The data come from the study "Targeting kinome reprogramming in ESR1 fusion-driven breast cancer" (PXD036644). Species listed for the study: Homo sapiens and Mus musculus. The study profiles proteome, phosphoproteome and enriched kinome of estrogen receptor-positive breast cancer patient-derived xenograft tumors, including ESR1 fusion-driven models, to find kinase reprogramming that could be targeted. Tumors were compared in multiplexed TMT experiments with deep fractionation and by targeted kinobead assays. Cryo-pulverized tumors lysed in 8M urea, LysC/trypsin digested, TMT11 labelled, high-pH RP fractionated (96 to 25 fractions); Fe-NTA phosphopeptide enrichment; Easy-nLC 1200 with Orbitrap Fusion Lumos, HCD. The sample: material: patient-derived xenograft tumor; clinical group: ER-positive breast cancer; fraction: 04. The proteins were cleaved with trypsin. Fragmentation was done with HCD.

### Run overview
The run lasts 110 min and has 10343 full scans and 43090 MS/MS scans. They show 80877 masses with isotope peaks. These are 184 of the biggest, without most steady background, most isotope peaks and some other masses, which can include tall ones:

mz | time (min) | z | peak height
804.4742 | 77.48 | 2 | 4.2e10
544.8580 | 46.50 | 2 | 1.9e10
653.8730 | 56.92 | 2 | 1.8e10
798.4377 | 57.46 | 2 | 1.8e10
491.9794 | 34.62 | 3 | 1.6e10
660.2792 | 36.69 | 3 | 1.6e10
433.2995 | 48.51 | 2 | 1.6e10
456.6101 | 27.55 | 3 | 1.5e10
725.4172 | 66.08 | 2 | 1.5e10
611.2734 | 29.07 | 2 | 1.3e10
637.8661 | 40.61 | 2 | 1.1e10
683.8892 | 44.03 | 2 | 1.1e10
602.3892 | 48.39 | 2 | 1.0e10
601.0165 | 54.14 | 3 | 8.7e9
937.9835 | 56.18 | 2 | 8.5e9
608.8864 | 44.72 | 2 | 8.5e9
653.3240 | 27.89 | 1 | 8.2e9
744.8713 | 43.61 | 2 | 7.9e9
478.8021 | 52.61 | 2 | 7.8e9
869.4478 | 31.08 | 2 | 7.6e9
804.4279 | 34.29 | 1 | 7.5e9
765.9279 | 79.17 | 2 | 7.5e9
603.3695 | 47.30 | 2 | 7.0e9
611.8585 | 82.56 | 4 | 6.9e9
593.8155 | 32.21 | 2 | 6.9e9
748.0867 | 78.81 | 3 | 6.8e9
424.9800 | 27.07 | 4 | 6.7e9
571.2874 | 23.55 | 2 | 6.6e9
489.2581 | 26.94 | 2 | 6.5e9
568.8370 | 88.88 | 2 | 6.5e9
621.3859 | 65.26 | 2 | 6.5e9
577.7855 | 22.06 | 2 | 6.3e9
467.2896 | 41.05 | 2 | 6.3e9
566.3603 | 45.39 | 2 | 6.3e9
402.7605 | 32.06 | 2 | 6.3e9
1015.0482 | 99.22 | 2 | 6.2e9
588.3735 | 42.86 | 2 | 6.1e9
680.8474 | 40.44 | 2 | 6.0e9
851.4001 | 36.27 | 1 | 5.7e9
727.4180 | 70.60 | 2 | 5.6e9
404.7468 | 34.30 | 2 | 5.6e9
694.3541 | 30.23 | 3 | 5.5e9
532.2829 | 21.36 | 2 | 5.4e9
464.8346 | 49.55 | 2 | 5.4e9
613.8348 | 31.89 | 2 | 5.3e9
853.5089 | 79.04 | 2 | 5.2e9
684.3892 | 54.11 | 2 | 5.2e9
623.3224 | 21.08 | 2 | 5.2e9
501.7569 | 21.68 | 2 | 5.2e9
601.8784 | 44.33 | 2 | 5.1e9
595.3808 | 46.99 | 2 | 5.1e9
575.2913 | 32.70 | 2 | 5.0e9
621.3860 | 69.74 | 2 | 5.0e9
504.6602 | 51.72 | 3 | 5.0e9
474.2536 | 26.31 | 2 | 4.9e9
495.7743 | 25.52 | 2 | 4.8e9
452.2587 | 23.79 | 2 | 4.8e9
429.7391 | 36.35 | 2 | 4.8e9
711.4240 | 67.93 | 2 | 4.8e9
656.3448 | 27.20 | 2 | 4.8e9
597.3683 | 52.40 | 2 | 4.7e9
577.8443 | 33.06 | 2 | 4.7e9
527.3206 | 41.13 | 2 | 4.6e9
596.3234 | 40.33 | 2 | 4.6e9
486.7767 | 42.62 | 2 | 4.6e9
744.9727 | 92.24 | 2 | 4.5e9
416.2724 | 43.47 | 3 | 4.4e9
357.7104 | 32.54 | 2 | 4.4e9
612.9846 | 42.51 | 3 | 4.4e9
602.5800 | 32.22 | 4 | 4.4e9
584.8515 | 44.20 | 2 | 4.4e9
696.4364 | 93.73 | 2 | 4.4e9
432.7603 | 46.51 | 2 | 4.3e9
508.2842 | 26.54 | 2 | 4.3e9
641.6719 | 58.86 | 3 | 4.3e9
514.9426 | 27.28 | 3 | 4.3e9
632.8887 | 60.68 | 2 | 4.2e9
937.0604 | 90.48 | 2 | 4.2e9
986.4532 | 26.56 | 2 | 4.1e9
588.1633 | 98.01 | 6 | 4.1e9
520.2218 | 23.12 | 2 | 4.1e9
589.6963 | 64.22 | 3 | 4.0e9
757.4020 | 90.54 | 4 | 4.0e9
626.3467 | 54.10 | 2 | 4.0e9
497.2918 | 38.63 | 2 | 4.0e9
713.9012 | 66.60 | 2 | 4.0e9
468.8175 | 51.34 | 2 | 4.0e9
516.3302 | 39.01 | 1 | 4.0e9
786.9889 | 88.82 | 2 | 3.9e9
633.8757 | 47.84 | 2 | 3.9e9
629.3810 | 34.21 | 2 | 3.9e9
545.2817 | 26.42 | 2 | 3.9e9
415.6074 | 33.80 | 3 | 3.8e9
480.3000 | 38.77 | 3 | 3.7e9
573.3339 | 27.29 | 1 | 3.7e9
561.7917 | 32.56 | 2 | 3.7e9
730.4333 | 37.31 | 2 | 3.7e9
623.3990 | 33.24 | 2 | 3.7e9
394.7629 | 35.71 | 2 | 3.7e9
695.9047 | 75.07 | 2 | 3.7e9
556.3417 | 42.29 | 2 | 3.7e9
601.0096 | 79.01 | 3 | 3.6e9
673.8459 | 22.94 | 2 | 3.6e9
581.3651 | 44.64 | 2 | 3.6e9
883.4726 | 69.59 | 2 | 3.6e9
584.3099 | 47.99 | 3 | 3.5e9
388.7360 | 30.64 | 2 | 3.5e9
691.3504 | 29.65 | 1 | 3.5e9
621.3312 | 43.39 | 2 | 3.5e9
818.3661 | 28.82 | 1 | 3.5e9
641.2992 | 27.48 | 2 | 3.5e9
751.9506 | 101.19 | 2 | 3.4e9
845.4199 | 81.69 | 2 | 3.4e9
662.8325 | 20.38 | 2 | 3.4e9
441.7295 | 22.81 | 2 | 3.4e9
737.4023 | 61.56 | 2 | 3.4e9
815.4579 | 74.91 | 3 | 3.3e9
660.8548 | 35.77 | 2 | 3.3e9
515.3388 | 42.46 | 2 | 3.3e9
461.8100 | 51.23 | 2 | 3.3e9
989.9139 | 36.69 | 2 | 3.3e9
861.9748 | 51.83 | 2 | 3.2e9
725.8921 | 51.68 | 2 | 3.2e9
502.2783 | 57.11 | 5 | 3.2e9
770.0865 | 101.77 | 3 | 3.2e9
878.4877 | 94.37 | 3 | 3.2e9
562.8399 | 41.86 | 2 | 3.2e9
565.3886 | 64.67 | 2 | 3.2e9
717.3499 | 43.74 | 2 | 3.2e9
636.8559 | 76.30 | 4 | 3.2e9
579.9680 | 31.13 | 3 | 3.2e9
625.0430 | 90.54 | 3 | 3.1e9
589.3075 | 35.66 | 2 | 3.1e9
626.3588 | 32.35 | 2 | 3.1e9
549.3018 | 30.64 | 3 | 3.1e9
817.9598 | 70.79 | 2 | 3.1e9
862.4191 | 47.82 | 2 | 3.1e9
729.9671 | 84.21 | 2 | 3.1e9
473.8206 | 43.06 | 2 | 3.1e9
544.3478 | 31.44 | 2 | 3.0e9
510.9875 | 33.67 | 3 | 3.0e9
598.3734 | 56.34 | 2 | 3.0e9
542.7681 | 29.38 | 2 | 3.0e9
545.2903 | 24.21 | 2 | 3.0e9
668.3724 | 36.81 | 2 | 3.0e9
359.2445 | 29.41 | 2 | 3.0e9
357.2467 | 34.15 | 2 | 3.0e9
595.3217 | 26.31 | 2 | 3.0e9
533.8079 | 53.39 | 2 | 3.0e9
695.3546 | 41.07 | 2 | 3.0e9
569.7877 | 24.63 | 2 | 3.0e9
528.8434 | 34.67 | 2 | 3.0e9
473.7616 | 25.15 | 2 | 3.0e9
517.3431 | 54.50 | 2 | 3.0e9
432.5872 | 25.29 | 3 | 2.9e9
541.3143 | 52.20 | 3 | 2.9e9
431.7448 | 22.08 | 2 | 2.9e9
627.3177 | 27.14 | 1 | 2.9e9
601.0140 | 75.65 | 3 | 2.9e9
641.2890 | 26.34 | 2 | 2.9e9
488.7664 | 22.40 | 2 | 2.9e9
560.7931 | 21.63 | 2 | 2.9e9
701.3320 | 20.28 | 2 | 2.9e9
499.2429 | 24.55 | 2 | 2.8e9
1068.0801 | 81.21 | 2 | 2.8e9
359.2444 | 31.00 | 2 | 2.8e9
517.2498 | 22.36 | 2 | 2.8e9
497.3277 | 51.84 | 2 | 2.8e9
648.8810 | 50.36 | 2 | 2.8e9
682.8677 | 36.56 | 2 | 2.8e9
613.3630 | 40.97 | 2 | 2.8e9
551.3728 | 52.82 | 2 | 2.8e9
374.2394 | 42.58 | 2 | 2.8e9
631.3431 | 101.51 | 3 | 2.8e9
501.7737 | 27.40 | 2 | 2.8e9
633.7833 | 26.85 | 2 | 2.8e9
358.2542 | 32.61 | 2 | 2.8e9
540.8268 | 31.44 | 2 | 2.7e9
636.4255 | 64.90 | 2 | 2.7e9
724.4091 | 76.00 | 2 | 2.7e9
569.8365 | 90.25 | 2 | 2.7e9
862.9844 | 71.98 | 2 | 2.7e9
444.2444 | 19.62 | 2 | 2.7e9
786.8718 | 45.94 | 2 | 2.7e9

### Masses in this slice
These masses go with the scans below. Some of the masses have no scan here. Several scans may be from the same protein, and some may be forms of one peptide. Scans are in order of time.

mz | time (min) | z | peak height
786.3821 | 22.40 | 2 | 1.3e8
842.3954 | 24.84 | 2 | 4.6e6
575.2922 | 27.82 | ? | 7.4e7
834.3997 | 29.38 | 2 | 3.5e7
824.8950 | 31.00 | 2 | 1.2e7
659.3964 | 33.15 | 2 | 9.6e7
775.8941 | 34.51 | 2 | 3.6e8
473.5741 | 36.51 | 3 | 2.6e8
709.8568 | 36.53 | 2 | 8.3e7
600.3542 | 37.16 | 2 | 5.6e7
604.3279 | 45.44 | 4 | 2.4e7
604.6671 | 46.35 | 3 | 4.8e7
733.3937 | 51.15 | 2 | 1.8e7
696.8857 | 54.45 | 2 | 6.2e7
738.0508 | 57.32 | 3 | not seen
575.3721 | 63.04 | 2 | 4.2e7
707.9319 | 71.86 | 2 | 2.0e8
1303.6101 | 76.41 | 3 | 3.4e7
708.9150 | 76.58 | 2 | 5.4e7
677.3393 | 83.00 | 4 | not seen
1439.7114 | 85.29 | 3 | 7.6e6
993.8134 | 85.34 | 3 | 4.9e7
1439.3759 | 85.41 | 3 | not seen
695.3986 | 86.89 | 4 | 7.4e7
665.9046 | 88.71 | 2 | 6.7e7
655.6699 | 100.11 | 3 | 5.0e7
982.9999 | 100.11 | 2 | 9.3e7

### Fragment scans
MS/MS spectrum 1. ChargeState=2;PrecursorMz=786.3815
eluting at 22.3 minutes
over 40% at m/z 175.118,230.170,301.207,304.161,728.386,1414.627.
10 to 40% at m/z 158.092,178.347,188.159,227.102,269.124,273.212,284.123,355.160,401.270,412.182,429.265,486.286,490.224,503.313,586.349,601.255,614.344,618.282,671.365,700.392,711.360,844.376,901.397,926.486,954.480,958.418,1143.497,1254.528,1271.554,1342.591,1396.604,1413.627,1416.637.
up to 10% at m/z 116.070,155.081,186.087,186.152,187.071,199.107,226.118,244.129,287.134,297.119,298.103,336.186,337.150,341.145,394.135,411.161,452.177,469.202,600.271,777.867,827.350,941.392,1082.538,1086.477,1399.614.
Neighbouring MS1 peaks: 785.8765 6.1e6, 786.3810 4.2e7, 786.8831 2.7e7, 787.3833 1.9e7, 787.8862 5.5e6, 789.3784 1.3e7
Putative peptide: (+229.16)-AQGQGGPEQGEER (prob. 99%)
Source protein: Rho guanine nucleotide exchange factor 5 (ARHGEF5, Q12774, Homo sapiens) (or a close relative)
Explained peaks: {"y1": 175.118, "y2": 304.161, "y4": 490.224, "y5": 618.282, "y7": 844.376, "y8": 901.397, "y9": 958.418, "y10": 1086.477, "y11": 1143.497, "y12": 1271.554, "b1": 301.207, "b2": 429.265, "b3": 486.286, "b4": 614.344, "b5": 671.365, "b6": 728.386, "b8": 954.480, "b9": 1082.538, "y1-NH3": 158.092, "y2-NH3": 287.134, "y5-H2O": 600.271, "y5-NH3": 601.255, "y7-NH3": 827.350, "y9-NH3": 941.392, "y12-NH3": 1254.528, "b6-NH3": 711.360, "a1": 273.212, "a2": 401.270, "a4": 586.349, "a6": 700.392, "a8": 926.486, "prec-NH3^2": 777.867, "internal GP": 155.081, "internal QG": 186.087, "internal GE": 187.071, "internal PE-CO": 199.107, "internal PE": 227.102, "internal GPE": 284.123, "internal PEQ-H2O": 337.150, "internal GGPE": 341.145, "internal PEQ": 355.160, "internal GPEQ": 412.182, "tag ion": 230.170}

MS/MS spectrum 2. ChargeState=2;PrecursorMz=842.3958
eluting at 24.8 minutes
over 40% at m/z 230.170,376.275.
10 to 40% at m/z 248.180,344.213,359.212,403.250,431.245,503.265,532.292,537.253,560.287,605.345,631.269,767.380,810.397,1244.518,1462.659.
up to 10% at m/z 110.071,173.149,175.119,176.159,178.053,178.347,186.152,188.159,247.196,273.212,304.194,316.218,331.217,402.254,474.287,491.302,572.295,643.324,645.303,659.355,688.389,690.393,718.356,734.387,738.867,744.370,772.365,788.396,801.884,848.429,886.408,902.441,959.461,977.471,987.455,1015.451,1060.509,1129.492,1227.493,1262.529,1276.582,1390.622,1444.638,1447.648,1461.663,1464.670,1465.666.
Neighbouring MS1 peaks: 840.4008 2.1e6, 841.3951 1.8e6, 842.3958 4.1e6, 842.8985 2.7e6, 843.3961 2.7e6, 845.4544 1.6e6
Putative peptide: (+229.16)-NSEM(+15.99)ENENDK(+229.16) (prob. 99%)
Source protein: DCC-interacting protein 13-beta (APPL2, Q8NEU8, Homo sapiens)
Explained peaks: {"y1": 376.275, "y2": 491.302, "y3": 605.345, "y4": 734.387, "y5": 848.429, "y6": 977.471, "b1": 344.213, "b2": 431.245, "b3": 560.287, "y6-H2O": 959.461, "y7-CH4SO": 1060.509, "y9-CH4SO": 1276.582, "b4-CH4SO": 643.324, "b5-CH4SO": 772.365, "b6-CH4SO": 886.408, "b7-CH4SO": 1015.451, "b8-CH4SO": 1129.492, "b9-CH4SO": 1244.518, "a1": 316.218, "a2": 403.250, "a3": 532.292, "prec-CH4SO^2": 810.397, "tag ion": 230.170}

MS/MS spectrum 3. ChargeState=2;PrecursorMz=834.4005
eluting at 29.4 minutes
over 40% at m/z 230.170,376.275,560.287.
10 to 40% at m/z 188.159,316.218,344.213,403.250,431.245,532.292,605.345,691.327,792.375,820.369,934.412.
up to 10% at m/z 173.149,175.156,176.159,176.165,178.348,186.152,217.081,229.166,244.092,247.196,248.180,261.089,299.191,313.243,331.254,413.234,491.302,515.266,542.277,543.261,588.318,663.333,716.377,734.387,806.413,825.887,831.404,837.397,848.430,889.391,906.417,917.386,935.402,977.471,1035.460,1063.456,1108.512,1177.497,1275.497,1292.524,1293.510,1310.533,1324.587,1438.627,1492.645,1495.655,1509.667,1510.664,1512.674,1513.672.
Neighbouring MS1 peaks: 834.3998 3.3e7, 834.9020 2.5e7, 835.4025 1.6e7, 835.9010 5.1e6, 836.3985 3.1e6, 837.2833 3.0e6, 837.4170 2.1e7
Compared with scan 2, this peptide measures about 15.99 Da lighter. Shared peaks include scan 2's b2, b3, y1, y2, y3, y4, y5 and y6.
Putative peptide: (+229.16)-NSEMENENDK(+229.16) (prob. 99%)
Source protein: DCC-interacting protein 13-beta (APPL2, Q8NEU8, Homo sapiens)
Explained peaks: {"y1": 376.275, "y2": 491.302, "y3": 605.345, "y4": 734.387, "y5": 848.430, "y6": 977.471, "y7": 1108.512, "y9": 1324.587, "b1": 344.213, "b2": 431.245, "b3": 560.287, "b4": 691.327, "b5": 820.369, "b6": 934.412, "b7": 1063.456, "b8": 1177.497, "b9": 1292.524, "y3-NH3": 588.318, "y4-H2O": 716.377, "y5-NH3": 831.404, "b2-H2O": 413.234, "b3-H2O": 542.277, "b3-NH3": 543.261, "b6-NH3": 917.386, "b9-NH3": 1275.497, "a1": 316.218, "a2": 403.250, "a3": 532.292, "a4": 663.333, "a5": 792.375, "a6": 906.417, "a7": 1035.460, "prec-NH3^2": 825.887, "internal SE": 217.081, "internal EN": 244.092, "internal EM": 261.089, "tag ion": 230.170}

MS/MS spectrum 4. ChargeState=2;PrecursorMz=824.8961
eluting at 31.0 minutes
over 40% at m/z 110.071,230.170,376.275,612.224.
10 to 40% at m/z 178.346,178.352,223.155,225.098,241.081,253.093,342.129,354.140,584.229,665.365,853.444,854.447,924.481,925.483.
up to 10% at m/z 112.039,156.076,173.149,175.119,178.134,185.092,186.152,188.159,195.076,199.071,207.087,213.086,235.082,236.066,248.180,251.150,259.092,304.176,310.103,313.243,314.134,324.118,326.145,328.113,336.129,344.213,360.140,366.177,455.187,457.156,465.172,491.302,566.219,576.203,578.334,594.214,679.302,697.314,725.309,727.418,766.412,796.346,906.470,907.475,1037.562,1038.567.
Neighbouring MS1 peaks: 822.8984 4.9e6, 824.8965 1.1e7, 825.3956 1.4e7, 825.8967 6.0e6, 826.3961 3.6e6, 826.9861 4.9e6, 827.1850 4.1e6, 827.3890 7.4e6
Putative peptide: (+42.01)-SETDHIASTSSDK(+229.16) (prob. 99%)
Source protein: Coiled-coil domain-containing protein 186 (CCDC186, Q7Z3E2, Homo sapiens)
Explained peaks: {"y1": 376.275, "y2": 491.302, "y3": 578.334, "y4": 665.365, "y5": 766.412, "y6": 853.444, "y7": 924.481, "y8": 1037.562, "b2": 259.092, "b3": 360.140, "b5": 612.224, "b6": 725.309, "b7": 796.346, "y7-H2O": 906.470, "b2-H2O": 241.081, "b3-H2O": 342.129, "b4-H2O": 457.156, "b5-H2O": 594.214, "a5": 584.229, "a6": 697.314, "internal HI-CO": 223.155, "internal DH-CO": 225.098, "internal HI": 251.150, "internal DH": 253.093, "internal TDH-H2O": 336.129, "internal TDH": 354.140, "internal DHI": 366.177, "Imm-H": 110.071, "tag ion": 230.170, "y6 isotope": 854.447, "y7 isotope": 925.483}

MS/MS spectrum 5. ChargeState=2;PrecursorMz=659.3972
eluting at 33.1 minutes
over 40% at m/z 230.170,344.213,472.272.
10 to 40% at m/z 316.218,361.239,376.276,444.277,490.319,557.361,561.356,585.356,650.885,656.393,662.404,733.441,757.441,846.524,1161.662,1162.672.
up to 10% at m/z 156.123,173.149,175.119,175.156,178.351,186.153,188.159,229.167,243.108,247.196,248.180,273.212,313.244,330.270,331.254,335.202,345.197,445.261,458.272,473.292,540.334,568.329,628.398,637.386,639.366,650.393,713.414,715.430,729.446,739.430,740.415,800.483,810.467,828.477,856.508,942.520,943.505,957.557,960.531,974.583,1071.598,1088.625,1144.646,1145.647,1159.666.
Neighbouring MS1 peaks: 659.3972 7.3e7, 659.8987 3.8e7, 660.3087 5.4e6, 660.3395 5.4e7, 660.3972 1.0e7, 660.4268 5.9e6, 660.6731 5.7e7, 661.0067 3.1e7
Putative peptide: (+229.16)-NQLATANK(+229.16) (prob. 99%)
Source protein: Peroxisomal bifunctional enzyme (EHHADH, Q08426, Homo sapiens)
Explained peaks: {"y1": 376.276, "y2": 490.319, "y3": 561.356, "y4": 662.404, "y5": 733.441, "y6": 846.524, "y7": 974.583, "b1": 344.213, "b2": 472.272, "b3": 585.356, "b4": 656.393, "b5": 757.441, "b6": 828.477, "b7": 942.520, "y2-NH3": 473.292, "y5-H2O": 715.430, "y7-NH3": 957.557, "b3-NH3": 568.329, "b4-NH3": 639.366, "b5-H2O": 739.430, "b5-NH3": 740.415, "b6-H2O": 810.467, "a1": 316.218, "a2": 444.277, "a3": 557.361, "a4": 628.398, "a5": 729.446, "a6": 800.483, "prec-H2O^2": 650.393, "prec-NH3^2": 650.885, "tag ion": 230.170}

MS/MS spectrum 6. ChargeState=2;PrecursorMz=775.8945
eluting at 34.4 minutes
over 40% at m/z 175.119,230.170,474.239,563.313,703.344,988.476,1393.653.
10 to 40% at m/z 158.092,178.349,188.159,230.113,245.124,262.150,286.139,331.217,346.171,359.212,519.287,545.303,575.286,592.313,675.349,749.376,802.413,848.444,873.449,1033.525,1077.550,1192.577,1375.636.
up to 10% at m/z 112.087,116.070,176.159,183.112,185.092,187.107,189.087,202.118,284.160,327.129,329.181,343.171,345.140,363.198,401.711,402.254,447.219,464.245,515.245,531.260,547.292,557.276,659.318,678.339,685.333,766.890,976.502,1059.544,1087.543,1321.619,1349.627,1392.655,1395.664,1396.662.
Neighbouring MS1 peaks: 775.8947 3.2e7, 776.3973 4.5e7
Putative peptide: (+229.16)-EDTQVADVTTSR (prob. 99%)
Source protein: Fatty acid synthase (Fasn, P19096, Mus musculus)
Explained peaks: {"y1": 175.119, "y2": 262.150, "y3": 363.198, "y4": 464.245, "y5": 563.313, "y6": 678.339, "y7": 749.376, "y8": 848.444, "y9": 976.502, "y10": 1077.550, "y11": 1192.577, "b1": 359.212, "b2": 474.239, "b3": 575.286, "b4": 703.344, "b5": 802.413, "b6": 873.449, "b7": 988.476, "b8": 1087.543, "y1-NH3": 158.092, "y2-NH3": 245.124, "y3-NH3": 346.171, "y4-NH3": 447.219, "y5-H2O": 545.303, "y10-H2O": 1059.544, "b3-H2O": 557.276, "b4-H2O": 685.333, "a1": 331.217, "a3": 547.292, "a4": 675.349, "prec-H2O^2": 766.890, "internal TS": 189.087, "internal TQ-CO": 202.118, "internal TQ": 230.113, "internal VAD": 286.139, "internal DTQ-H2O": 327.129, "internal TQV": 329.181, "internal DTQ": 345.140, "Imm-R-NH3": 112.087, "tag ion": 230.170}

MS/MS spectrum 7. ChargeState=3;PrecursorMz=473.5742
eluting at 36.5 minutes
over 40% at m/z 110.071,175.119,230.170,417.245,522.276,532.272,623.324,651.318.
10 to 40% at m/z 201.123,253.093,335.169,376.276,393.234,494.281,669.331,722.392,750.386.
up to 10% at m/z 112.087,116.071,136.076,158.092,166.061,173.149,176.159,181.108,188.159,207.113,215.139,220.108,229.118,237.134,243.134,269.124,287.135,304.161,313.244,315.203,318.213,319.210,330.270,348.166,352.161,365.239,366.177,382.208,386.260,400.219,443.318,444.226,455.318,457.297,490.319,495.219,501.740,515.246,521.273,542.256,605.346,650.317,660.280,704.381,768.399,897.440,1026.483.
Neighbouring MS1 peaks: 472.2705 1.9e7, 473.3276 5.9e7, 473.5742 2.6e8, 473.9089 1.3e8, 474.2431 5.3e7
Putative peptide: (+229.16)-YEEVHDLER (prob. 99%)
Source protein: Nucleosome assembly protein 1-like 1 (Nap1l1, P28656, Mus musculus) (or a close relative)
Explained peaks: {"y1": 175.119, "y2": 304.161, "y3": 417.245, "y4": 532.272, "y5": 669.331, "y5^2": 335.169, "y6": 768.399, "y7": 897.440, "y8": 1026.483, "b1": 393.234, "b2": 522.276, "b3": 651.318, "b4": 750.386, "b5^2": 444.226, "b6^2": 501.740, "y1-NH3": 158.092, "y2-NH3": 287.135, "y3-NH3": 400.219, "y4-NH3": 515.246, "a1": 365.239, "a2": 494.281, "a3": 623.324, "a4": 722.392, "internal EV-CO": 201.123, "internal LE-CO": 215.139, "internal EV": 229.118, "internal VH": 237.134, "internal LE": 243.134, "internal HD": 253.093, "internal EVH-H2O": 348.166, "internal VHD": 352.161, "internal EVH": 366.177, "internal EEVH": 495.219, "Imm-H": 110.071, "Imm-R-NH3": 112.087, "Imm-Y": 136.076, "tag ion": 230.170}

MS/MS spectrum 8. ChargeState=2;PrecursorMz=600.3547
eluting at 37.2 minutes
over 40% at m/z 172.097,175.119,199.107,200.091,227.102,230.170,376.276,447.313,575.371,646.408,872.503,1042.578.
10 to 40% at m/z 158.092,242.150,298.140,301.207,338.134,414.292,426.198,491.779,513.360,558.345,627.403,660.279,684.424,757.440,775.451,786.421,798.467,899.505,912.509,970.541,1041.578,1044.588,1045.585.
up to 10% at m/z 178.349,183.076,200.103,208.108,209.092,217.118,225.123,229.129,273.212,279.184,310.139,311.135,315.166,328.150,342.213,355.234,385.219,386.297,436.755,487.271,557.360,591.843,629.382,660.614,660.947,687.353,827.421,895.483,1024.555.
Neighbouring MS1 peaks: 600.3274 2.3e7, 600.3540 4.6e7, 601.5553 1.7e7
Putative peptide: (+229.16)-ALVNGNNIR (prob. 99%)
Source protein: AP-1 complex subunit gamma-1 (AP1G1, O43747, Homo sapiens)
Explained peaks: {"y1": 175.119, "y6": 687.353, "y7": 786.421, "y8": 899.505, "b1": 301.207, "b2": 414.292, "b3": 513.360, "b4": 627.403, "b5": 684.424, "b6": 798.467, "b7": 912.509, "y1-NH3": 158.092, "y3-NH3": 385.219, "b7-NH3": 895.483, "a1": 273.212, "a2": 386.297, "prec-NH3^2": 591.843, "tag ion": 230.170}

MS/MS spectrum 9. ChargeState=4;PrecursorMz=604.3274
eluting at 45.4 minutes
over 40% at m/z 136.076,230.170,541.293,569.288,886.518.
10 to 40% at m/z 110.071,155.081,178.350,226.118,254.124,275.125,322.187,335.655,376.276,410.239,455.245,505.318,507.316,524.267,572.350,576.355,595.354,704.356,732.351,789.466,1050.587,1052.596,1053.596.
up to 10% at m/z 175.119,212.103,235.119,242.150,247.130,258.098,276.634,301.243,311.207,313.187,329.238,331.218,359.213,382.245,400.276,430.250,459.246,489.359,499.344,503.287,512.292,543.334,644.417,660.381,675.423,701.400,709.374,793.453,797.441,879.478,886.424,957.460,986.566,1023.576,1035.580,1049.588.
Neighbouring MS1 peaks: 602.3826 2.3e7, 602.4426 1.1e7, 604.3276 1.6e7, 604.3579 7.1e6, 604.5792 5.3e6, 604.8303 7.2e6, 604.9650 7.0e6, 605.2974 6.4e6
Putative peptide: (+229.16)-D(-18.01)QNYPGAIAIHHPNVAEK(+229.16) (prob. 90%)
Source protein: Protease 1 (P15636, Achromobacter lyticus), a common contaminant
Explained peaks: {"y1": 376.276, "y2": 505.318, "y3": 576.355, "y4": 675.423, "y5": 789.466, "y6": 886.518, "y7": 1023.576, "y7^2": 512.292, "y13^2": 793.453, "b2": 455.245, "b3": 569.288, "b4": 732.351, "b6": 886.424, "b7": 957.460, "y7-H2O^2": 503.287, "a3": 541.293, "a4": 704.356, "internal PG": 155.081, "internal PN": 212.103, "internal PGA": 226.118, "internal HP": 235.119, "internal GAI": 242.150, "internal HH-CO": 247.130, "internal HH": 275.125, "internal GAIA": 313.187, "internal AIH": 322.187, "internal PGAIA": 410.239, "internal AIHH": 459.246, "Imm-H": 110.071, "Imm-Y": 136.076, "tag ion": 230.170}

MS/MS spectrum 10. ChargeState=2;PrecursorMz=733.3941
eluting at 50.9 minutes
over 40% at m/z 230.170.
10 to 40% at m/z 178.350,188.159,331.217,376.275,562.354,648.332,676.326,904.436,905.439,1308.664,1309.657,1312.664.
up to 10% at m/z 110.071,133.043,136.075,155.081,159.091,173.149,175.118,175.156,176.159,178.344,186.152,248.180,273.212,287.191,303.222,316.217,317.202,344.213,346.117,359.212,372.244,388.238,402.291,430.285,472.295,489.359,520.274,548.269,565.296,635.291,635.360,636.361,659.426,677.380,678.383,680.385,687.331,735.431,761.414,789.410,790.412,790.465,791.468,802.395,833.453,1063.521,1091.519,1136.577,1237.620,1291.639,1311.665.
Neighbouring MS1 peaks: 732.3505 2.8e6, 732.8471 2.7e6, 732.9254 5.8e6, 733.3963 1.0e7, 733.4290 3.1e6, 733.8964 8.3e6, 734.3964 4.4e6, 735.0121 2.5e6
Putative peptide: (+229.16)-TGC(+57.02)QIDWK(+229.16) (prob. 99%)
Source protein: Nucleosome assembly protein 1-like 1 (Nap1l1, P28656, Mus musculus)
Explained peaks: {"y1": 376.275, "y2": 562.354, "y3": 677.380, "y4": 790.465, "b1": 331.217, "b2": 388.238, "b3": 548.269, "b4": 676.326, "b5": 789.410, "b6": 904.436, "a1": 303.222, "a3": 520.274, "a4": 648.332, "a5": 761.414, "internal GC(+57.02)Q": 346.117, "Imm-C(cam)": 133.043, "Imm-W": 159.091, "tag ion": 230.170}

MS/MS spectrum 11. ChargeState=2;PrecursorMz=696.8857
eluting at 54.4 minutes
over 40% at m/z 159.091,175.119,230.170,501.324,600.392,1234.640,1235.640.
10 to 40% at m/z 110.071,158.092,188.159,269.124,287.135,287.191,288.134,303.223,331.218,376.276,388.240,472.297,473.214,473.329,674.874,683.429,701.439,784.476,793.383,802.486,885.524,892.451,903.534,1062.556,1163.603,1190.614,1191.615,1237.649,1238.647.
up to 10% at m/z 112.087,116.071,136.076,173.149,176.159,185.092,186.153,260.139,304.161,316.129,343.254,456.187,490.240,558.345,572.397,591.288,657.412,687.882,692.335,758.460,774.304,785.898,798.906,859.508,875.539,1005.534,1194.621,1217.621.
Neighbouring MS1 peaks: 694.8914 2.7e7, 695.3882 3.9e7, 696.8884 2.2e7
Putative peptide: (+229.16)-TGLVTTTWER (prob. 99%)
Source protein: DCC-interacting protein 13-beta (APPL2, Q8NEU8, Homo sapiens)
Explained peaks: {"y1": 175.119, "y2": 304.161, "y3": 490.240, "y4": 591.288, "y5": 692.335, "y6": 793.383, "y7": 892.451, "y8": 1005.534, "y9": 1062.556, "b1": 331.218, "b2": 388.240, "b3": 501.324, "b4": 600.392, "b5": 701.439, "b6": 802.486, "b7": 903.534, "y1-NH3": 158.092, "y2-NH3": 287.135, "y3-NH3": 473.214, "b5-H2O": 683.429, "b6-H2O": 784.476, "b7-H2O": 885.524, "a1": 303.223, "a3": 473.329, "a4": 572.397, "a7": 875.539, "prec-H2O^2": 687.882, "internal TW-CO": 260.139, "internal TW": 288.134, "internal WE": 316.129, "Imm-R-NH3": 112.087, "Imm-W": 159.091, "tag ion": 230.170}

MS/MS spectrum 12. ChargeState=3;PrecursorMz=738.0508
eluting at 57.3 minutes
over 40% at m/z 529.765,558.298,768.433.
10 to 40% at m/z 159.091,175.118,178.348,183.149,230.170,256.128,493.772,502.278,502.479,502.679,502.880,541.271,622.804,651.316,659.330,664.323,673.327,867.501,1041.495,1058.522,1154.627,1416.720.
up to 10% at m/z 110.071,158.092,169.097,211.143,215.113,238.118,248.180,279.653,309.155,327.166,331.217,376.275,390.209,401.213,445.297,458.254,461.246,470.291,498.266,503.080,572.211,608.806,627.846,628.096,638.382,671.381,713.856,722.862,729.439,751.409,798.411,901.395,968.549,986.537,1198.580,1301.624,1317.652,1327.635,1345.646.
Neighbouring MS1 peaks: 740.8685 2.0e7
Putative peptide: (+229.16)-TRPAC(+57.02)QDWTVPLPASAGR (prob. 99%)
Source protein: Rho guanine nucleotide exchange factor 5 (ARHGEF5, Q12774, Homo sapiens)
Explained peaks: {"y1": 175.118, "y4": 390.209, "y5": 461.246, "y6": 558.298, "y6^2": 279.653, "y7": 671.381, "y8": 768.433, "y9": 867.501, "y10": 968.549, "y11": 1154.627, "b1": 331.217, "b7": 1058.522, "b7^2": 529.765, "b8^2": 622.804, "b9": 1345.646, "b9^2": 673.327, "b10^2": 722.862, "y1-NH3": 158.092, "y2-NH3": 215.113, "y6-NH3": 541.271, "y8-NH3": 751.409, "b2-NH3": 470.291, "b4-NH3": 638.382, "b5-NH3": 798.411, "b7-NH3": 1041.495, "b9-H2O": 1327.635, "b9-H2O^2": 664.323, "b10-H2O^2": 713.856, "a9": 1317.652, "internal PA": 169.097, "internal PL-CO": 183.149, "internal PL": 211.143, "internal PAS-H2O": 238.118, "internal PAS": 256.128, "internal PASA": 327.166, "internal PAC(+57.02)QD": 572.211, "Imm-W": 159.091, "tag ion": 230.170}

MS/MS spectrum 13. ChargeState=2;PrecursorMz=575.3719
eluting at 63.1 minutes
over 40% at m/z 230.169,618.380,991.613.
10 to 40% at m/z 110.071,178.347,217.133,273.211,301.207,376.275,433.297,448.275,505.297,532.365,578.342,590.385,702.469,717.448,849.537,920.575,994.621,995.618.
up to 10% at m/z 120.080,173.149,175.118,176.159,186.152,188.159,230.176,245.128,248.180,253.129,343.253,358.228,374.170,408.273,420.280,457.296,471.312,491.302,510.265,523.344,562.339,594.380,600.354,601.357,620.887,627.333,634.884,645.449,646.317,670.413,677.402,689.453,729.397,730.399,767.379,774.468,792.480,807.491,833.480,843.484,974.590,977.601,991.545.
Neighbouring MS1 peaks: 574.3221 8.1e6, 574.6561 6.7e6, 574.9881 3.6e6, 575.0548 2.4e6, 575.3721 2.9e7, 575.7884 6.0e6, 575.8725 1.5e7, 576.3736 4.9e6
Putative peptide: (+229.16)-AFGLVGK(+229.16) (prob. 99%)
Source protein: Sodium-coupled neutral amino acid symporter 2 (SLC38A2, Q96QD8, Homo sapiens)
Explained peaks: {"y1": 376.275, "y2": 433.297, "y3": 532.365, "y4": 645.449, "y5": 702.469, "y6": 849.537, "b1": 301.207, "b2": 448.275, "b3": 505.297, "b4": 618.380, "b5": 717.448, "b6": 774.468, "a1": 273.211, "a2": 420.280, "a4": 590.385, "a5": 689.453, "Imm-F": 120.080, "tag ion": 230.169}

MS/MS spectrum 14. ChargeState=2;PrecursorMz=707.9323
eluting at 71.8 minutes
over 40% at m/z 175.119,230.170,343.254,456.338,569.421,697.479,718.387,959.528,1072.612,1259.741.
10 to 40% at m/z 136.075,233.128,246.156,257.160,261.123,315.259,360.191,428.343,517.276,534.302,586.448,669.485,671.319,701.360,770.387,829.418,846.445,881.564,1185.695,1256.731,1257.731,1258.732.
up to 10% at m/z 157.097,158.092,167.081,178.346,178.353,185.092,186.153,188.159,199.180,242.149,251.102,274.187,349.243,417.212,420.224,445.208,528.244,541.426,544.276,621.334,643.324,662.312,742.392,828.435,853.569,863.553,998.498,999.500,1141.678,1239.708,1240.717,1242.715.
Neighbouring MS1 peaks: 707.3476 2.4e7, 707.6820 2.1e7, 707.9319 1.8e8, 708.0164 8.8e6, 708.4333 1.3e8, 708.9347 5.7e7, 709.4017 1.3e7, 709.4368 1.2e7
Putative peptide: (+229.16)-LLLQPSPYVR (prob. 99%)
Source protein: AP-1 complex subunit gamma-like 2 (AP1G2, O75843, Homo sapiens)
Explained peaks: {"y1": 175.119, "y2": 274.187, "y4": 534.302, "y5": 621.334, "y6": 718.387, "y7": 846.445, "y8": 959.528, "y9": 1072.612, "b1": 343.254, "b2": 456.338, "b3": 569.421, "b4": 697.479, "b6": 881.564, "b8": 1141.678, "y1-NH3": 158.092, "y2-NH3": 257.160, "y3-NH3": 420.224, "y4-NH3": 517.276, "y6-NH3": 701.360, "y7-H2O": 828.435, "y7-NH3": 829.418, "b6-H2O": 863.553, "a1": 315.259, "a2": 428.343, "a3": 541.426, "a4": 669.485, "a6": 853.569, "internal PS-CO": 157.097, "internal PS-H2O": 167.081, "internal PS": 185.092, "internal PY-CO": 233.128, "internal LQ": 242.149, "internal PY": 261.123, "internal PYV": 360.191, "internal PSPY": 445.208, "internal PSPYV": 544.276, "Imm-Y": 136.075, "tag ion": 230.170}

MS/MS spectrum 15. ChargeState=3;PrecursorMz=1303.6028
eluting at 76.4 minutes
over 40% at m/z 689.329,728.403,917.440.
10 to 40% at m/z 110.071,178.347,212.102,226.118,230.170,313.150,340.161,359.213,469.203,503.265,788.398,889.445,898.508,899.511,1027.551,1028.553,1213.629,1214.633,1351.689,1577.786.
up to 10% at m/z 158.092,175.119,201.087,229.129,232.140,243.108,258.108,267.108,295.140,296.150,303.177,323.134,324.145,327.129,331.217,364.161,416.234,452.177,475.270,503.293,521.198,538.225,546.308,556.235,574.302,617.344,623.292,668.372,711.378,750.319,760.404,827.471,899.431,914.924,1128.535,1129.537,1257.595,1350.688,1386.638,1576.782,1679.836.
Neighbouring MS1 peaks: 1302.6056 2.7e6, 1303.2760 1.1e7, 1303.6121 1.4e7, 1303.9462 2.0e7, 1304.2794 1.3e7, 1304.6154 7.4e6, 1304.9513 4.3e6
Putative peptide: (+229.16)-EGSADVEPNQ(+0.98)ESLVAEAC(+57.02)DTPEHWEAVPQSLAGR (prob. 60%); or (+229.16)-EGSADVEPN(+0.98)QESLVAEAC(+57.02)DTPEHWEAVPQSLAGR (prob. 30%)
Source protein: Rho guanine nucleotide exchange factor 5 (ARHGEF5, Q12774, Homo sapiens) (or a close relative)
Explained peaks (best match): {"y1": 175.119, "y2": 232.140, "y3": 303.177, "y5": 503.293, "y7": 728.403, "y8": 827.471, "y9": 898.508, "y10": 1027.551, "y11": 1213.629, "y12": 1350.688, "y14": 1576.782, "b1": 359.213, "b2": 416.234, "b3": 503.265, "b4": 574.302, "b5": 689.329, "b6": 788.398, "b7": 917.440, "b9": 1128.535, "y1-NH3": 158.092, "y7-NH3": 711.378, "b7-H2O": 899.431, "a1": 331.217, "a3": 475.270, "a4": 546.308, "a6": 760.404, "a7": 889.445, "internal AE": 201.087, "internal PN": 212.102, "internal PQ": 226.118, "internal EH": 267.108, "internal PQS-H2O": 295.140, "internal HW-CO": 296.150, "internal PQS": 313.150, "internal HW": 324.145, "internal PEH": 364.161, "internal PEHWEA": 750.319, "Imm-H": 110.071, "tag ion": 230.170, "b9 isotope": 1129.537, "y12 isotope": 1351.689}

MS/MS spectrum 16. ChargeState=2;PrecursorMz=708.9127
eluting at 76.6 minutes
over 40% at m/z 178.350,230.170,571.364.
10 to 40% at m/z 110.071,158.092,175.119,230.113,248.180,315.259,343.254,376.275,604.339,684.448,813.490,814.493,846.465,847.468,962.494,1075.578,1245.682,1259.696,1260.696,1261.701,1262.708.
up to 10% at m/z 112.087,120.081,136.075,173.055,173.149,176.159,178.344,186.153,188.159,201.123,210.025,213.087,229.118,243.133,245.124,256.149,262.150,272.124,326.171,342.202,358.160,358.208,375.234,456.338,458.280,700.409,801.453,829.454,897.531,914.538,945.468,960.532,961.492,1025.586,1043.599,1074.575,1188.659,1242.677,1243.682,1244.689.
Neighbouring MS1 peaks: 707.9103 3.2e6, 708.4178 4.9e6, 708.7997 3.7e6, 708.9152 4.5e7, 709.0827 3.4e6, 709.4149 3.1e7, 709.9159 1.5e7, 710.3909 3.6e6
Putative peptide: (+229.16)-ILDLETQLSR (prob. 99%)
Source protein: Outer dense fiber protein 2 (ODF2, Q5BJF6, Homo sapiens)
Explained peaks: {"y1": 175.119, "y2": 262.150, "y3": 375.234, "y5": 604.339, "y7": 846.465, "y8": 961.492, "y9": 1074.575, "b1": 343.254, "b2": 456.338, "b3": 571.364, "b4": 684.448, "b5": 813.490, "b6": 914.538, "y1-NH3": 158.092, "y2-NH3": 245.124, "y3-NH3": 358.208, "a1": 315.259, "internal LDL": 342.202, "internal DLE": 358.160, "Imm-R-NH3": 112.087, "tag ion": 230.170}

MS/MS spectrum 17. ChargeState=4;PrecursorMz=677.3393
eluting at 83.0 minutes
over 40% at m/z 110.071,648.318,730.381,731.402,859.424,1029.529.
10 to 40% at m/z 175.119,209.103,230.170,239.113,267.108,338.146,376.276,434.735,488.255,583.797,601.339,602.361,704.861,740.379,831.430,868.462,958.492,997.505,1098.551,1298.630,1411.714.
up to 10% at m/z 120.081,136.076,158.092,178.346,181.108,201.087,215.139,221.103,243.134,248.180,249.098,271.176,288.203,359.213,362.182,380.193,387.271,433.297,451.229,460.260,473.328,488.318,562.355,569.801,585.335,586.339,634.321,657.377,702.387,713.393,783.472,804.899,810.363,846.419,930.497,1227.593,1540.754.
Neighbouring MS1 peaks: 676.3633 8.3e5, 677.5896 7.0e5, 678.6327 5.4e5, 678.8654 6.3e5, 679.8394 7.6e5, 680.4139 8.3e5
Putative peptide: (+229.16)-EELEEVAHELAETEHENTVLR (prob. 99%)
Source protein: Outer dense fiber protein 2 (ODF2, Q5BJF6, Homo sapiens)
Explained peaks: {"y1": 175.119, "y2": 288.203, "y3": 387.271, "y4": 488.318, "y5": 602.361, "y6": 731.402, "y7": 868.462, "y7^2": 434.735, "y8": 997.505, "y9": 1098.551, "y10": 1227.593, "y11": 1298.630, "y12": 1411.714, "y13": 1540.754, "b1": 359.213, "b2": 488.255, "b3": 601.339, "b4": 730.381, "b5": 859.424, "b6": 958.492, "b7": 1029.529, "b8^2": 583.797, "b9^2": 648.318, "b10^2": 704.861, "b11^2": 740.379, "b12^2": 804.899, "y1-NH3": 158.092, "y2-NH3": 271.176, "y5-NH3": 585.335, "y6-H2O": 713.393, "b13-H2O^2": 846.419, "a2": 460.260, "a4": 702.387, "a5": 831.430, "a6": 930.497, "internal AH-CO": 181.108, "internal AE": 201.087, "internal AH": 209.103, "internal EL-CO": 215.139, "internal HE-CO": 239.113, "internal EL": 243.134, "internal HE-H2O": 249.098, "internal HE": 267.108, "internal AHE": 338.146, "internal HEL-H2O": 362.182, "internal HEL": 380.193, "internal AHEL": 451.229, "Imm-H": 110.071, "tag ion": 230.170}

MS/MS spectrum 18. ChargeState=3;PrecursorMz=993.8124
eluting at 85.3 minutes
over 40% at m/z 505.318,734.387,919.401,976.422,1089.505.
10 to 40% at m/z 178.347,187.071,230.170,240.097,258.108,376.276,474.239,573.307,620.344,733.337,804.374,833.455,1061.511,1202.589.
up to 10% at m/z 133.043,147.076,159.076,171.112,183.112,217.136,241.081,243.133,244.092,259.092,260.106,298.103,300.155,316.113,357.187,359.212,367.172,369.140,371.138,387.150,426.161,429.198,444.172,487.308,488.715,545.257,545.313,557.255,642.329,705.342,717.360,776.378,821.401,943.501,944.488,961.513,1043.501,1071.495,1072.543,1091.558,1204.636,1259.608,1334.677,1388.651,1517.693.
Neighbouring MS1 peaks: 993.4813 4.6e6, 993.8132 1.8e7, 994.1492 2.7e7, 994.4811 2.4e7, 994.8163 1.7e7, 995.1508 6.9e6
Putative peptide: (+229.16)-EDVC(+57.02)ADGLLGEEQMIEQVNDEK(+229.16) (prob. 99%)
Source protein: Rho guanine nucleotide exchange factor 5 (ARHGEF5, Q12774, Homo sapiens) (or a close relative)
Explained peaks: {"y1": 376.276, "y2": 505.318, "y3": 620.344, "y4": 734.387, "y5": 833.455, "y6": 961.513, "y9": 1334.677, "b1": 359.212, "b2": 474.239, "b3": 573.307, "b4": 733.337, "b5": 804.374, "b6": 919.401, "b7": 976.422, "b8": 1089.505, "b9": 1202.589, "b10": 1259.608, "b11": 1388.651, "b12": 1517.693, "y2-H2O": 487.308, "y4-NH3": 717.360, "y6-H2O": 943.501, "y6-NH3": 944.488, "y7-H2O": 1072.543, "b8-H2O": 1071.495, "a3": 545.313, "a4": 705.342, "a5": 776.378, "a8": 1061.511, "internal AD-CO": 159.076, "internal GL": 171.112, "internal AD": 187.071, "internal EQ-H2O": 240.097, "internal EE-H2O": 241.081, "internal IE": 243.133, "internal ADG": 244.092, "internal EQ": 258.108, "internal EE": 259.092, "internal VC(+57.02)": 260.106, "internal GEE-H2O": 298.103, "internal LGE": 300.155, "internal GEE": 316.113, "internal EEQ-H2O": 369.140, "internal EEQ": 387.150, "internal LGEE": 429.198, "internal GEEQ": 444.172, "Imm-C(cam)": 133.043, "tag ion": 230.170}

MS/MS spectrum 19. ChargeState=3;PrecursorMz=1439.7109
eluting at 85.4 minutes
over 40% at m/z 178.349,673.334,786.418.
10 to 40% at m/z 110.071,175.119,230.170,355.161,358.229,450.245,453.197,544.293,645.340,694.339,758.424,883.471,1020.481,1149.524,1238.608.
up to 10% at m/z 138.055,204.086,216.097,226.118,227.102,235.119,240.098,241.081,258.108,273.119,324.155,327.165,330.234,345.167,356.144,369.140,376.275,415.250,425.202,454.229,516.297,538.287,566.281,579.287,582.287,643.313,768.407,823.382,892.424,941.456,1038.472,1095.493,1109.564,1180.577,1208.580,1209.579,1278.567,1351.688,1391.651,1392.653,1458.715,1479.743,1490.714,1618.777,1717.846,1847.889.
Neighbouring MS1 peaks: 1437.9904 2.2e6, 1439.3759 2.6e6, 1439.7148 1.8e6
Putative peptide: (+229.16)-QGEELPPEELQESQGLLHPQEVQVLEEQGQQEAGFR selected as M+2 (prob. 65%); or (+229.16)-QGEELPPEELQESQ(+0.98)GLLHPQEVQVLEEQGQQEAGFR selected as M+1 (prob. 20%); or (+229.16)-QGEELPPEELQESQGLLHPQ(+0.98)EVQVLEEQGQQEAGFR selected as M+1 (prob. 5%)
Source protein: Rho guanine nucleotide exchange factor 5 (ARHGEF5, Q12774, Homo sapiens)
Explained peaks (best match): {"y1": 175.119, "y4": 450.245, "y5": 579.287, "y8": 892.424, "y9": 1020.481, "y10": 1149.524, "y11": 1278.567, "y12": 1391.651, "y13": 1490.714, "y14": 1618.777, "y15": 1717.846, "b1": 358.229, "b2": 415.250, "b3": 544.293, "b4": 673.334, "b5": 786.418, "b6": 883.471, "b8": 1109.564, "b9": 1238.608, "b10": 1351.688, "b11": 1479.743, "y6-H2O^2": 345.167, "b5-H2O": 768.407, "a1": 330.234, "a3": 516.297, "a4": 645.340, "a5": 758.424, "internal SQ": 216.097, "internal PQ": 226.118, "internal PE": 227.102, "internal HP": 235.119, "internal QE-H2O": 240.098, "internal QE": 258.108, "internal SQG": 273.119, "internal PPE": 324.155, "internal PQE": 355.161, "internal PEE": 356.144, "internal PPEE": 453.197, "internal PQEV": 454.229, "internal PPEEL": 566.281, "internal PQEVQ": 582.287, "internal PPEELQ": 694.339, "Imm-H": 110.071, "tag ion": 230.170, "y12 isotope": 1392.653}

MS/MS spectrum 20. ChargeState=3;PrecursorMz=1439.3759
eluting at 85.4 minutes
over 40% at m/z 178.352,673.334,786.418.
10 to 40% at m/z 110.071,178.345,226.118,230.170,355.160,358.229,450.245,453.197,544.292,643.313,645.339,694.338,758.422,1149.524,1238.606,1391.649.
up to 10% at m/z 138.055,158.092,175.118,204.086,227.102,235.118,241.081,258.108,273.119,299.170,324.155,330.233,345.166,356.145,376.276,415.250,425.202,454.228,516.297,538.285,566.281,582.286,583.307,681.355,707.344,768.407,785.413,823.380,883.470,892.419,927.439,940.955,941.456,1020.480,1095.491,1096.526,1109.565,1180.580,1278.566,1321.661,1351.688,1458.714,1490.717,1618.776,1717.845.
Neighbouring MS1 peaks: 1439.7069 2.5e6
Putative peptide: (+229.16)-QGEELPPEELQESQGLLHPQEVQVLEEQGQQEAGFR selected as M+1 (prob. 75%); or (+229.16)-QGEELPPEELQESQGLLHPQ(+0.98)EVQVLEEQGQQEAGFR (prob. 15%); or (+229.16)-QGEELPPEELQESQ(+0.98)GLLHPQEVQVLEEQGQQEAGFR (prob. 5%)
Source protein: Rho guanine nucleotide exchange factor 5 (ARHGEF5, Q12774, Homo sapiens)
Explained peaks (best match): {"y1": 175.118, "y4": 450.245, "y6": 707.344, "y8": 892.419, "y9": 1020.480, "y10": 1149.524, "y11": 1278.566, "y12": 1391.649, "y13": 1490.717, "y14": 1618.776, "y15": 1717.845, "b1": 358.229, "b2": 415.250, "b3": 544.292, "b4": 673.334, "b5": 786.418, "b6": 883.470, "b8": 1109.565, "b9": 1238.606, "b10": 1351.688, "y1-NH3": 158.092, "y19-NH3^2": 1096.526, "b5-H2O": 768.407, "a1": 330.233, "a3": 516.297, "a4": 645.339, "a5": 758.422, "internal PQ": 226.118, "internal PE": 227.102, "internal HP": 235.118, "internal QE": 258.108, "internal SQG": 273.119, "internal QGL": 299.170, "internal PPE": 324.155, "internal PQE": 355.160, "internal PEE": 356.145, "internal PPEE": 453.197, "internal PQEV": 454.228, "internal PPEEL": 566.281, "internal PQEVQ": 582.286, "internal PQEVQV": 681.355, "internal PPEELQ": 694.338, "Imm-H": 110.071, "tag ion": 230.170}

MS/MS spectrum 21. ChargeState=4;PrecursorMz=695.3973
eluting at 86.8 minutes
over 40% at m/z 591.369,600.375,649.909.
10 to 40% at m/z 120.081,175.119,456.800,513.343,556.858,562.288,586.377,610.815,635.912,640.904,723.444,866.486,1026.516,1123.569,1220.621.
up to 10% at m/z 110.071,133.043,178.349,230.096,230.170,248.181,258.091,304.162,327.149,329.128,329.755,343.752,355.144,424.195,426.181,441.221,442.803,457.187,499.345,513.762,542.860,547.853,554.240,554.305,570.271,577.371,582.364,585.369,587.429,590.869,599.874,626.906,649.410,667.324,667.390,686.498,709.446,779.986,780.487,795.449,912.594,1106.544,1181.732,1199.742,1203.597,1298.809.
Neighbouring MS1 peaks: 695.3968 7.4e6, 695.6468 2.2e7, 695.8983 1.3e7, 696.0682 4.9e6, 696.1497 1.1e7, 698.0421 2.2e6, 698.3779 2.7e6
Putative peptide: (+229.16)-K(+229.16)VPELSSVFLPPC(+57.02)AQLLHER (prob. 99%)
Source protein: AP-1 complex subunit gamma-like 2 (AP1G2, O75843, Homo sapiens)
Explained peaks: {"y1": 175.119, "y2": 304.162, "y3": 441.221, "y4": 554.305, "y5": 667.390, "y6": 795.449, "y7": 866.486, "y8": 1026.516, "y8^2": 513.762, "y9": 1123.569, "y9^2": 562.288, "y10": 1220.621, "y10^2": 610.815, "b1": 587.429, "b2": 686.498, "b2^2": 343.752, "b4": 912.594, "b4^2": 456.800, "b5^2": 513.343, "b6^2": 556.858, "b7": 1199.742, "b7^2": 600.375, "b8": 1298.809, "b8^2": 649.909, "b9^2": 723.444, "b10^2": 779.986, "y3-NH3": 424.195, "y9-NH3": 1106.544, "y10-NH3": 1203.597, "b6-H2O^2": 547.853, "b7-H2O": 1181.732, "b7-H2O^2": 591.369, "b8-H2O^2": 640.904, "internal PC(+57.02)-CO": 230.096, "internal PC(+57.02)": 258.091, "internal PC(+57.02)A": 329.128, "internal PPC(+57.02)": 355.144, "internal PPC(+57.02)A": 426.181, "internal PC(+57.02)AQ": 457.187, "internal PPC(+57.02)AQ": 554.240, "internal PC(+57.02)AQL": 570.271, "internal PPC(+57.02)AQL": 667.324, "Imm-H": 110.071, "Imm-F": 120.081, "Imm-C(cam)": 133.043, "tag ion": 230.170, "b10^2 isotope": 780.487}

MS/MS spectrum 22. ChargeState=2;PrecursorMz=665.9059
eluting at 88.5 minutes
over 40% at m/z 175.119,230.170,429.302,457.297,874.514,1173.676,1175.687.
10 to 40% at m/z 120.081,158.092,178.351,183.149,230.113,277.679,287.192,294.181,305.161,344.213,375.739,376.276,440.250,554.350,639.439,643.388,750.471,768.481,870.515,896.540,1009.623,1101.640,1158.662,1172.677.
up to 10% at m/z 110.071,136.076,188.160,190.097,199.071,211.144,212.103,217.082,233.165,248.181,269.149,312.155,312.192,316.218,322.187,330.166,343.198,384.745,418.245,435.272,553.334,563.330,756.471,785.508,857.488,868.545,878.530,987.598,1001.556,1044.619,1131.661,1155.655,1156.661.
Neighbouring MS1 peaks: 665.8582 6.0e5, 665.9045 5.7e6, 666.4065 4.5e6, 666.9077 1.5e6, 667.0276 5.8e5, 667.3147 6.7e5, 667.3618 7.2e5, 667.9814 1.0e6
Putative peptide: (+229.16)-GGLPITQLFR (prob. 99%)
Source protein: AP-1 complex subunit gamma-like 2 (AP1G2, O75843, Homo sapiens)
Explained peaks: {"y1": 175.119, "y2": 322.187, "y3": 435.272, "y4": 563.330, "y7": 874.514, "y8": 987.598, "y9": 1044.619, "b1": 287.192, "b2": 344.213, "b3": 457.297, "b4": 554.350, "b6": 768.481, "b7": 896.540, "b8": 1009.623, "y1-NH3": 158.092, "y2-NH3": 305.161, "y3-NH3": 418.245, "y7-NH3": 857.488, "b6-H2O": 750.471, "b7-H2O": 878.530, "a2": 316.218, "a3": 429.302, "a7": 868.545, "internal LP-CO": 183.149, "internal LP": 211.144, "internal TQ-H2O": 212.103, "internal TQ": 230.113, "internal PIT-H2O": 294.181, "internal PIT": 312.192, "internal ITQ": 343.198, "internal PITQ": 440.250, "internal PITQL": 553.334, "Imm-F": 120.081, "tag ion": 230.170}

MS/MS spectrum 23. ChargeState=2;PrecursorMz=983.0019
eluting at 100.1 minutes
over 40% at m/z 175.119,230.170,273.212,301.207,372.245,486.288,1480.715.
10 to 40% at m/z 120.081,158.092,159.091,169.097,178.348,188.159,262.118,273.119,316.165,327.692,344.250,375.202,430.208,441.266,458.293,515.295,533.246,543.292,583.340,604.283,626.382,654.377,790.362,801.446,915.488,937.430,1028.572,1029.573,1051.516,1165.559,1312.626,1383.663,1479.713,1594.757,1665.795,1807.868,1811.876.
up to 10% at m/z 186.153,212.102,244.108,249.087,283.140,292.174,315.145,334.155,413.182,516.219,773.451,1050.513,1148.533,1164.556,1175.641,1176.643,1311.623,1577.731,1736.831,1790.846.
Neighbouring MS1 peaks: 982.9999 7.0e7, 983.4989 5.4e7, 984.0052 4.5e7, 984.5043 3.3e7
Putative peptide: (+229.16)-AANPAFNLFWAGWDR (prob. 99%)
Source protein: Protease 1 (P15636, Achromobacter lyticus), a common contaminant
Explained peaks: {"y1": 175.119, "y4": 533.246, "y5": 604.283, "y6": 790.362, "y7": 937.430, "y8": 1050.513, "y9": 1164.556, "y10": 1311.623, "y12": 1479.713, "b1": 301.207, "b2": 372.245, "b3": 486.288, "b4": 583.340, "b5": 654.377, "b6": 801.446, "b7": 915.488, "b8": 1028.572, "b9": 1175.641, "y1-NH3": 158.092, "y2-NH3": 273.119, "y4-NH3": 516.219, "a1": 273.212, "a2": 344.250, "a3": 458.293, "a5": 626.382, "a6": 773.451, "internal PA": 169.097, "internal NP": 212.102, "internal GW": 244.108, "internal FN": 262.118, "internal ANP": 283.140, "internal WAG": 315.145, "internal PAF": 316.165, "internal FW": 334.155, "internal FNL": 375.202, "internal NPAF": 430.208, "internal PAFNL": 543.292, "Imm-F": 120.081, "Imm-W": 159.091, "tag ion": 230.170, "b8 isotope": 1029.573, "y9 isotope": 1165.559, "b9 isotope": 1176.643}

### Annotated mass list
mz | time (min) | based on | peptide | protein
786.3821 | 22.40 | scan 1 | (+229.16)-AQGQGGPEQGEER | ARHGEF5 (or a close relative)
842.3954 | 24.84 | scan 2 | (+229.16)-NSEM(+15.99)ENENDK(+229.16) | APPL2
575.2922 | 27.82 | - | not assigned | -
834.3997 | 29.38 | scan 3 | (+229.16)-NSEMENENDK(+229.16) | APPL2
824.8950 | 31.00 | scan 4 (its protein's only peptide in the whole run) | (+42.01)-SETDHIASTSSDK(+229.16) | CCDC186 (rests on one peptide)
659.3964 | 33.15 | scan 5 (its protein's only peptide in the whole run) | (+229.16)-NQLATANK(+229.16) | EHHADH (rests on one peptide)
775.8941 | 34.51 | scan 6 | (+229.16)-EDTQVADVTTSR | Fasn
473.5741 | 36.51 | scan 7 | (+229.16)-YEEVHDLER | Nap1l1 (or a close relative)
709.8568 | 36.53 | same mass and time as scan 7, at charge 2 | (+229.16)-YEEVHDLER | Nap1l1 (or a close relative)
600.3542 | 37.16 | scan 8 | (+229.16)-ALVNGNNIR | AP1G1
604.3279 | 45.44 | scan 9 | (+229.16)-D(-18.01)QNYPGAIAIHHPNVAEK(+229.16) | Protease 1 (P15636) of Achromobacter lyticus, a contaminant
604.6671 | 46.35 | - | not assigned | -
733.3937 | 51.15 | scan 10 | (+229.16)-TGC(+57.02)QIDWK(+229.16) | Nap1l1
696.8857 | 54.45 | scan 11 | (+229.16)-TGLVTTTWER | APPL2
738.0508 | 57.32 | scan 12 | (+229.16)-TRPAC(+57.02)QDWTVPLPASAGR | ARHGEF5
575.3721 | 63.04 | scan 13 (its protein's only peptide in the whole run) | (+229.16)-AFGLVGK(+229.16) | SLC38A2 (rests on one peptide)
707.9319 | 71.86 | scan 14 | (+229.16)-LLLQPSPYVR | AP1G2
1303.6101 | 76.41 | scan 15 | (+229.16)-EGSADVEPNQ(+0.98)ESLVAEAC(+57.02)DTPEHWEAVPQSLAGR (site uncertain) | ARHGEF5 (or a close relative)
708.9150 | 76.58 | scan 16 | (+229.16)-ILDLETQLSR | ODF2
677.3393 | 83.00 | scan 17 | (+229.16)-EELEEVAHELAETEHENTVLR | ODF2
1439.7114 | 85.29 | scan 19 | (+229.16)-QGEELPPEELQESQGLLHPQEVQVLEEQGQQEAGFR selected as M+2 (uncertain) | ARHGEF5
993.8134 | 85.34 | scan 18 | (+229.16)-EDVC(+57.02)ADGLLGEEQMIEQVNDEK(+229.16) | ARHGEF5 (or a close relative)
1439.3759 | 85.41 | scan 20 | (+229.16)-QGEELPPEELQESQGLLHPQEVQVLEEQGQQEAGFR selected as M+1 (uncertain) | ARHGEF5
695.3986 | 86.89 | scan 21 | (+229.16)-K(+229.16)VPELSSVFLPPC(+57.02)AQLLHER | AP1G2
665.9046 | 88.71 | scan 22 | (+229.16)-GGLPITQLFR | AP1G2
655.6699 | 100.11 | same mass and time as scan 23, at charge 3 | (+229.16)-AANPAFNLFWAGWDR | Protease 1 (P15636) of Achromobacter lyticus, a contaminant
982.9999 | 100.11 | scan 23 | (+229.16)-AANPAFNLFWAGWDR | Protease 1 (P15636) of Achromobacter lyticus, a contaminant

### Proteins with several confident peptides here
- Scans 1, 12, 15, 18, 19 and 20: 5 peptides of Rho guanine nucleotide exchange factor 5 (ARHGEF5, Q12774, Homo sapiens). These scans cover residues 81-114, 206-241, 248-269, 314-326 and 878-895 of its 1597 residues. 3 of the peptides could also come from a close relative.
- Scans 2, 3 and 11: 2 peptides of DCC-interacting protein 13-beta (APPL2, Q8NEU8, Homo sapiens). These scans cover residues 290-299 and 419-428 of its 664 residues.
- Scans 7 and 10: 2 peptides of Nucleosome assembly protein 1-like 1 (Nap1l1, P28656, Mus musculus). These scans cover residues 96-104 and 256-263 of its 391 residues. 1 of the peptides could also come from a close relative.
- Scans 9 and 23: 2 peptides of Protease 1 (P15636, Achromobacter lyticus), a common contaminant. These scans cover residues 327-341 and 343-360 of its 653 residues.
- Scans 14, 21 and 22: 3 peptides of AP-1 complex subunit gamma-like 2 (AP1G2, O75843, Homo sapiens). These scans cover residues 146-155, 168-187 and 737-746 of its 785 residues.
- Scans 16 and 17: 2 peptides of Outer dense fiber protein 2 (ODF2, Q5BJF6, Homo sapiens). These scans cover residues 160-180 and 744-753 of its 829 residues.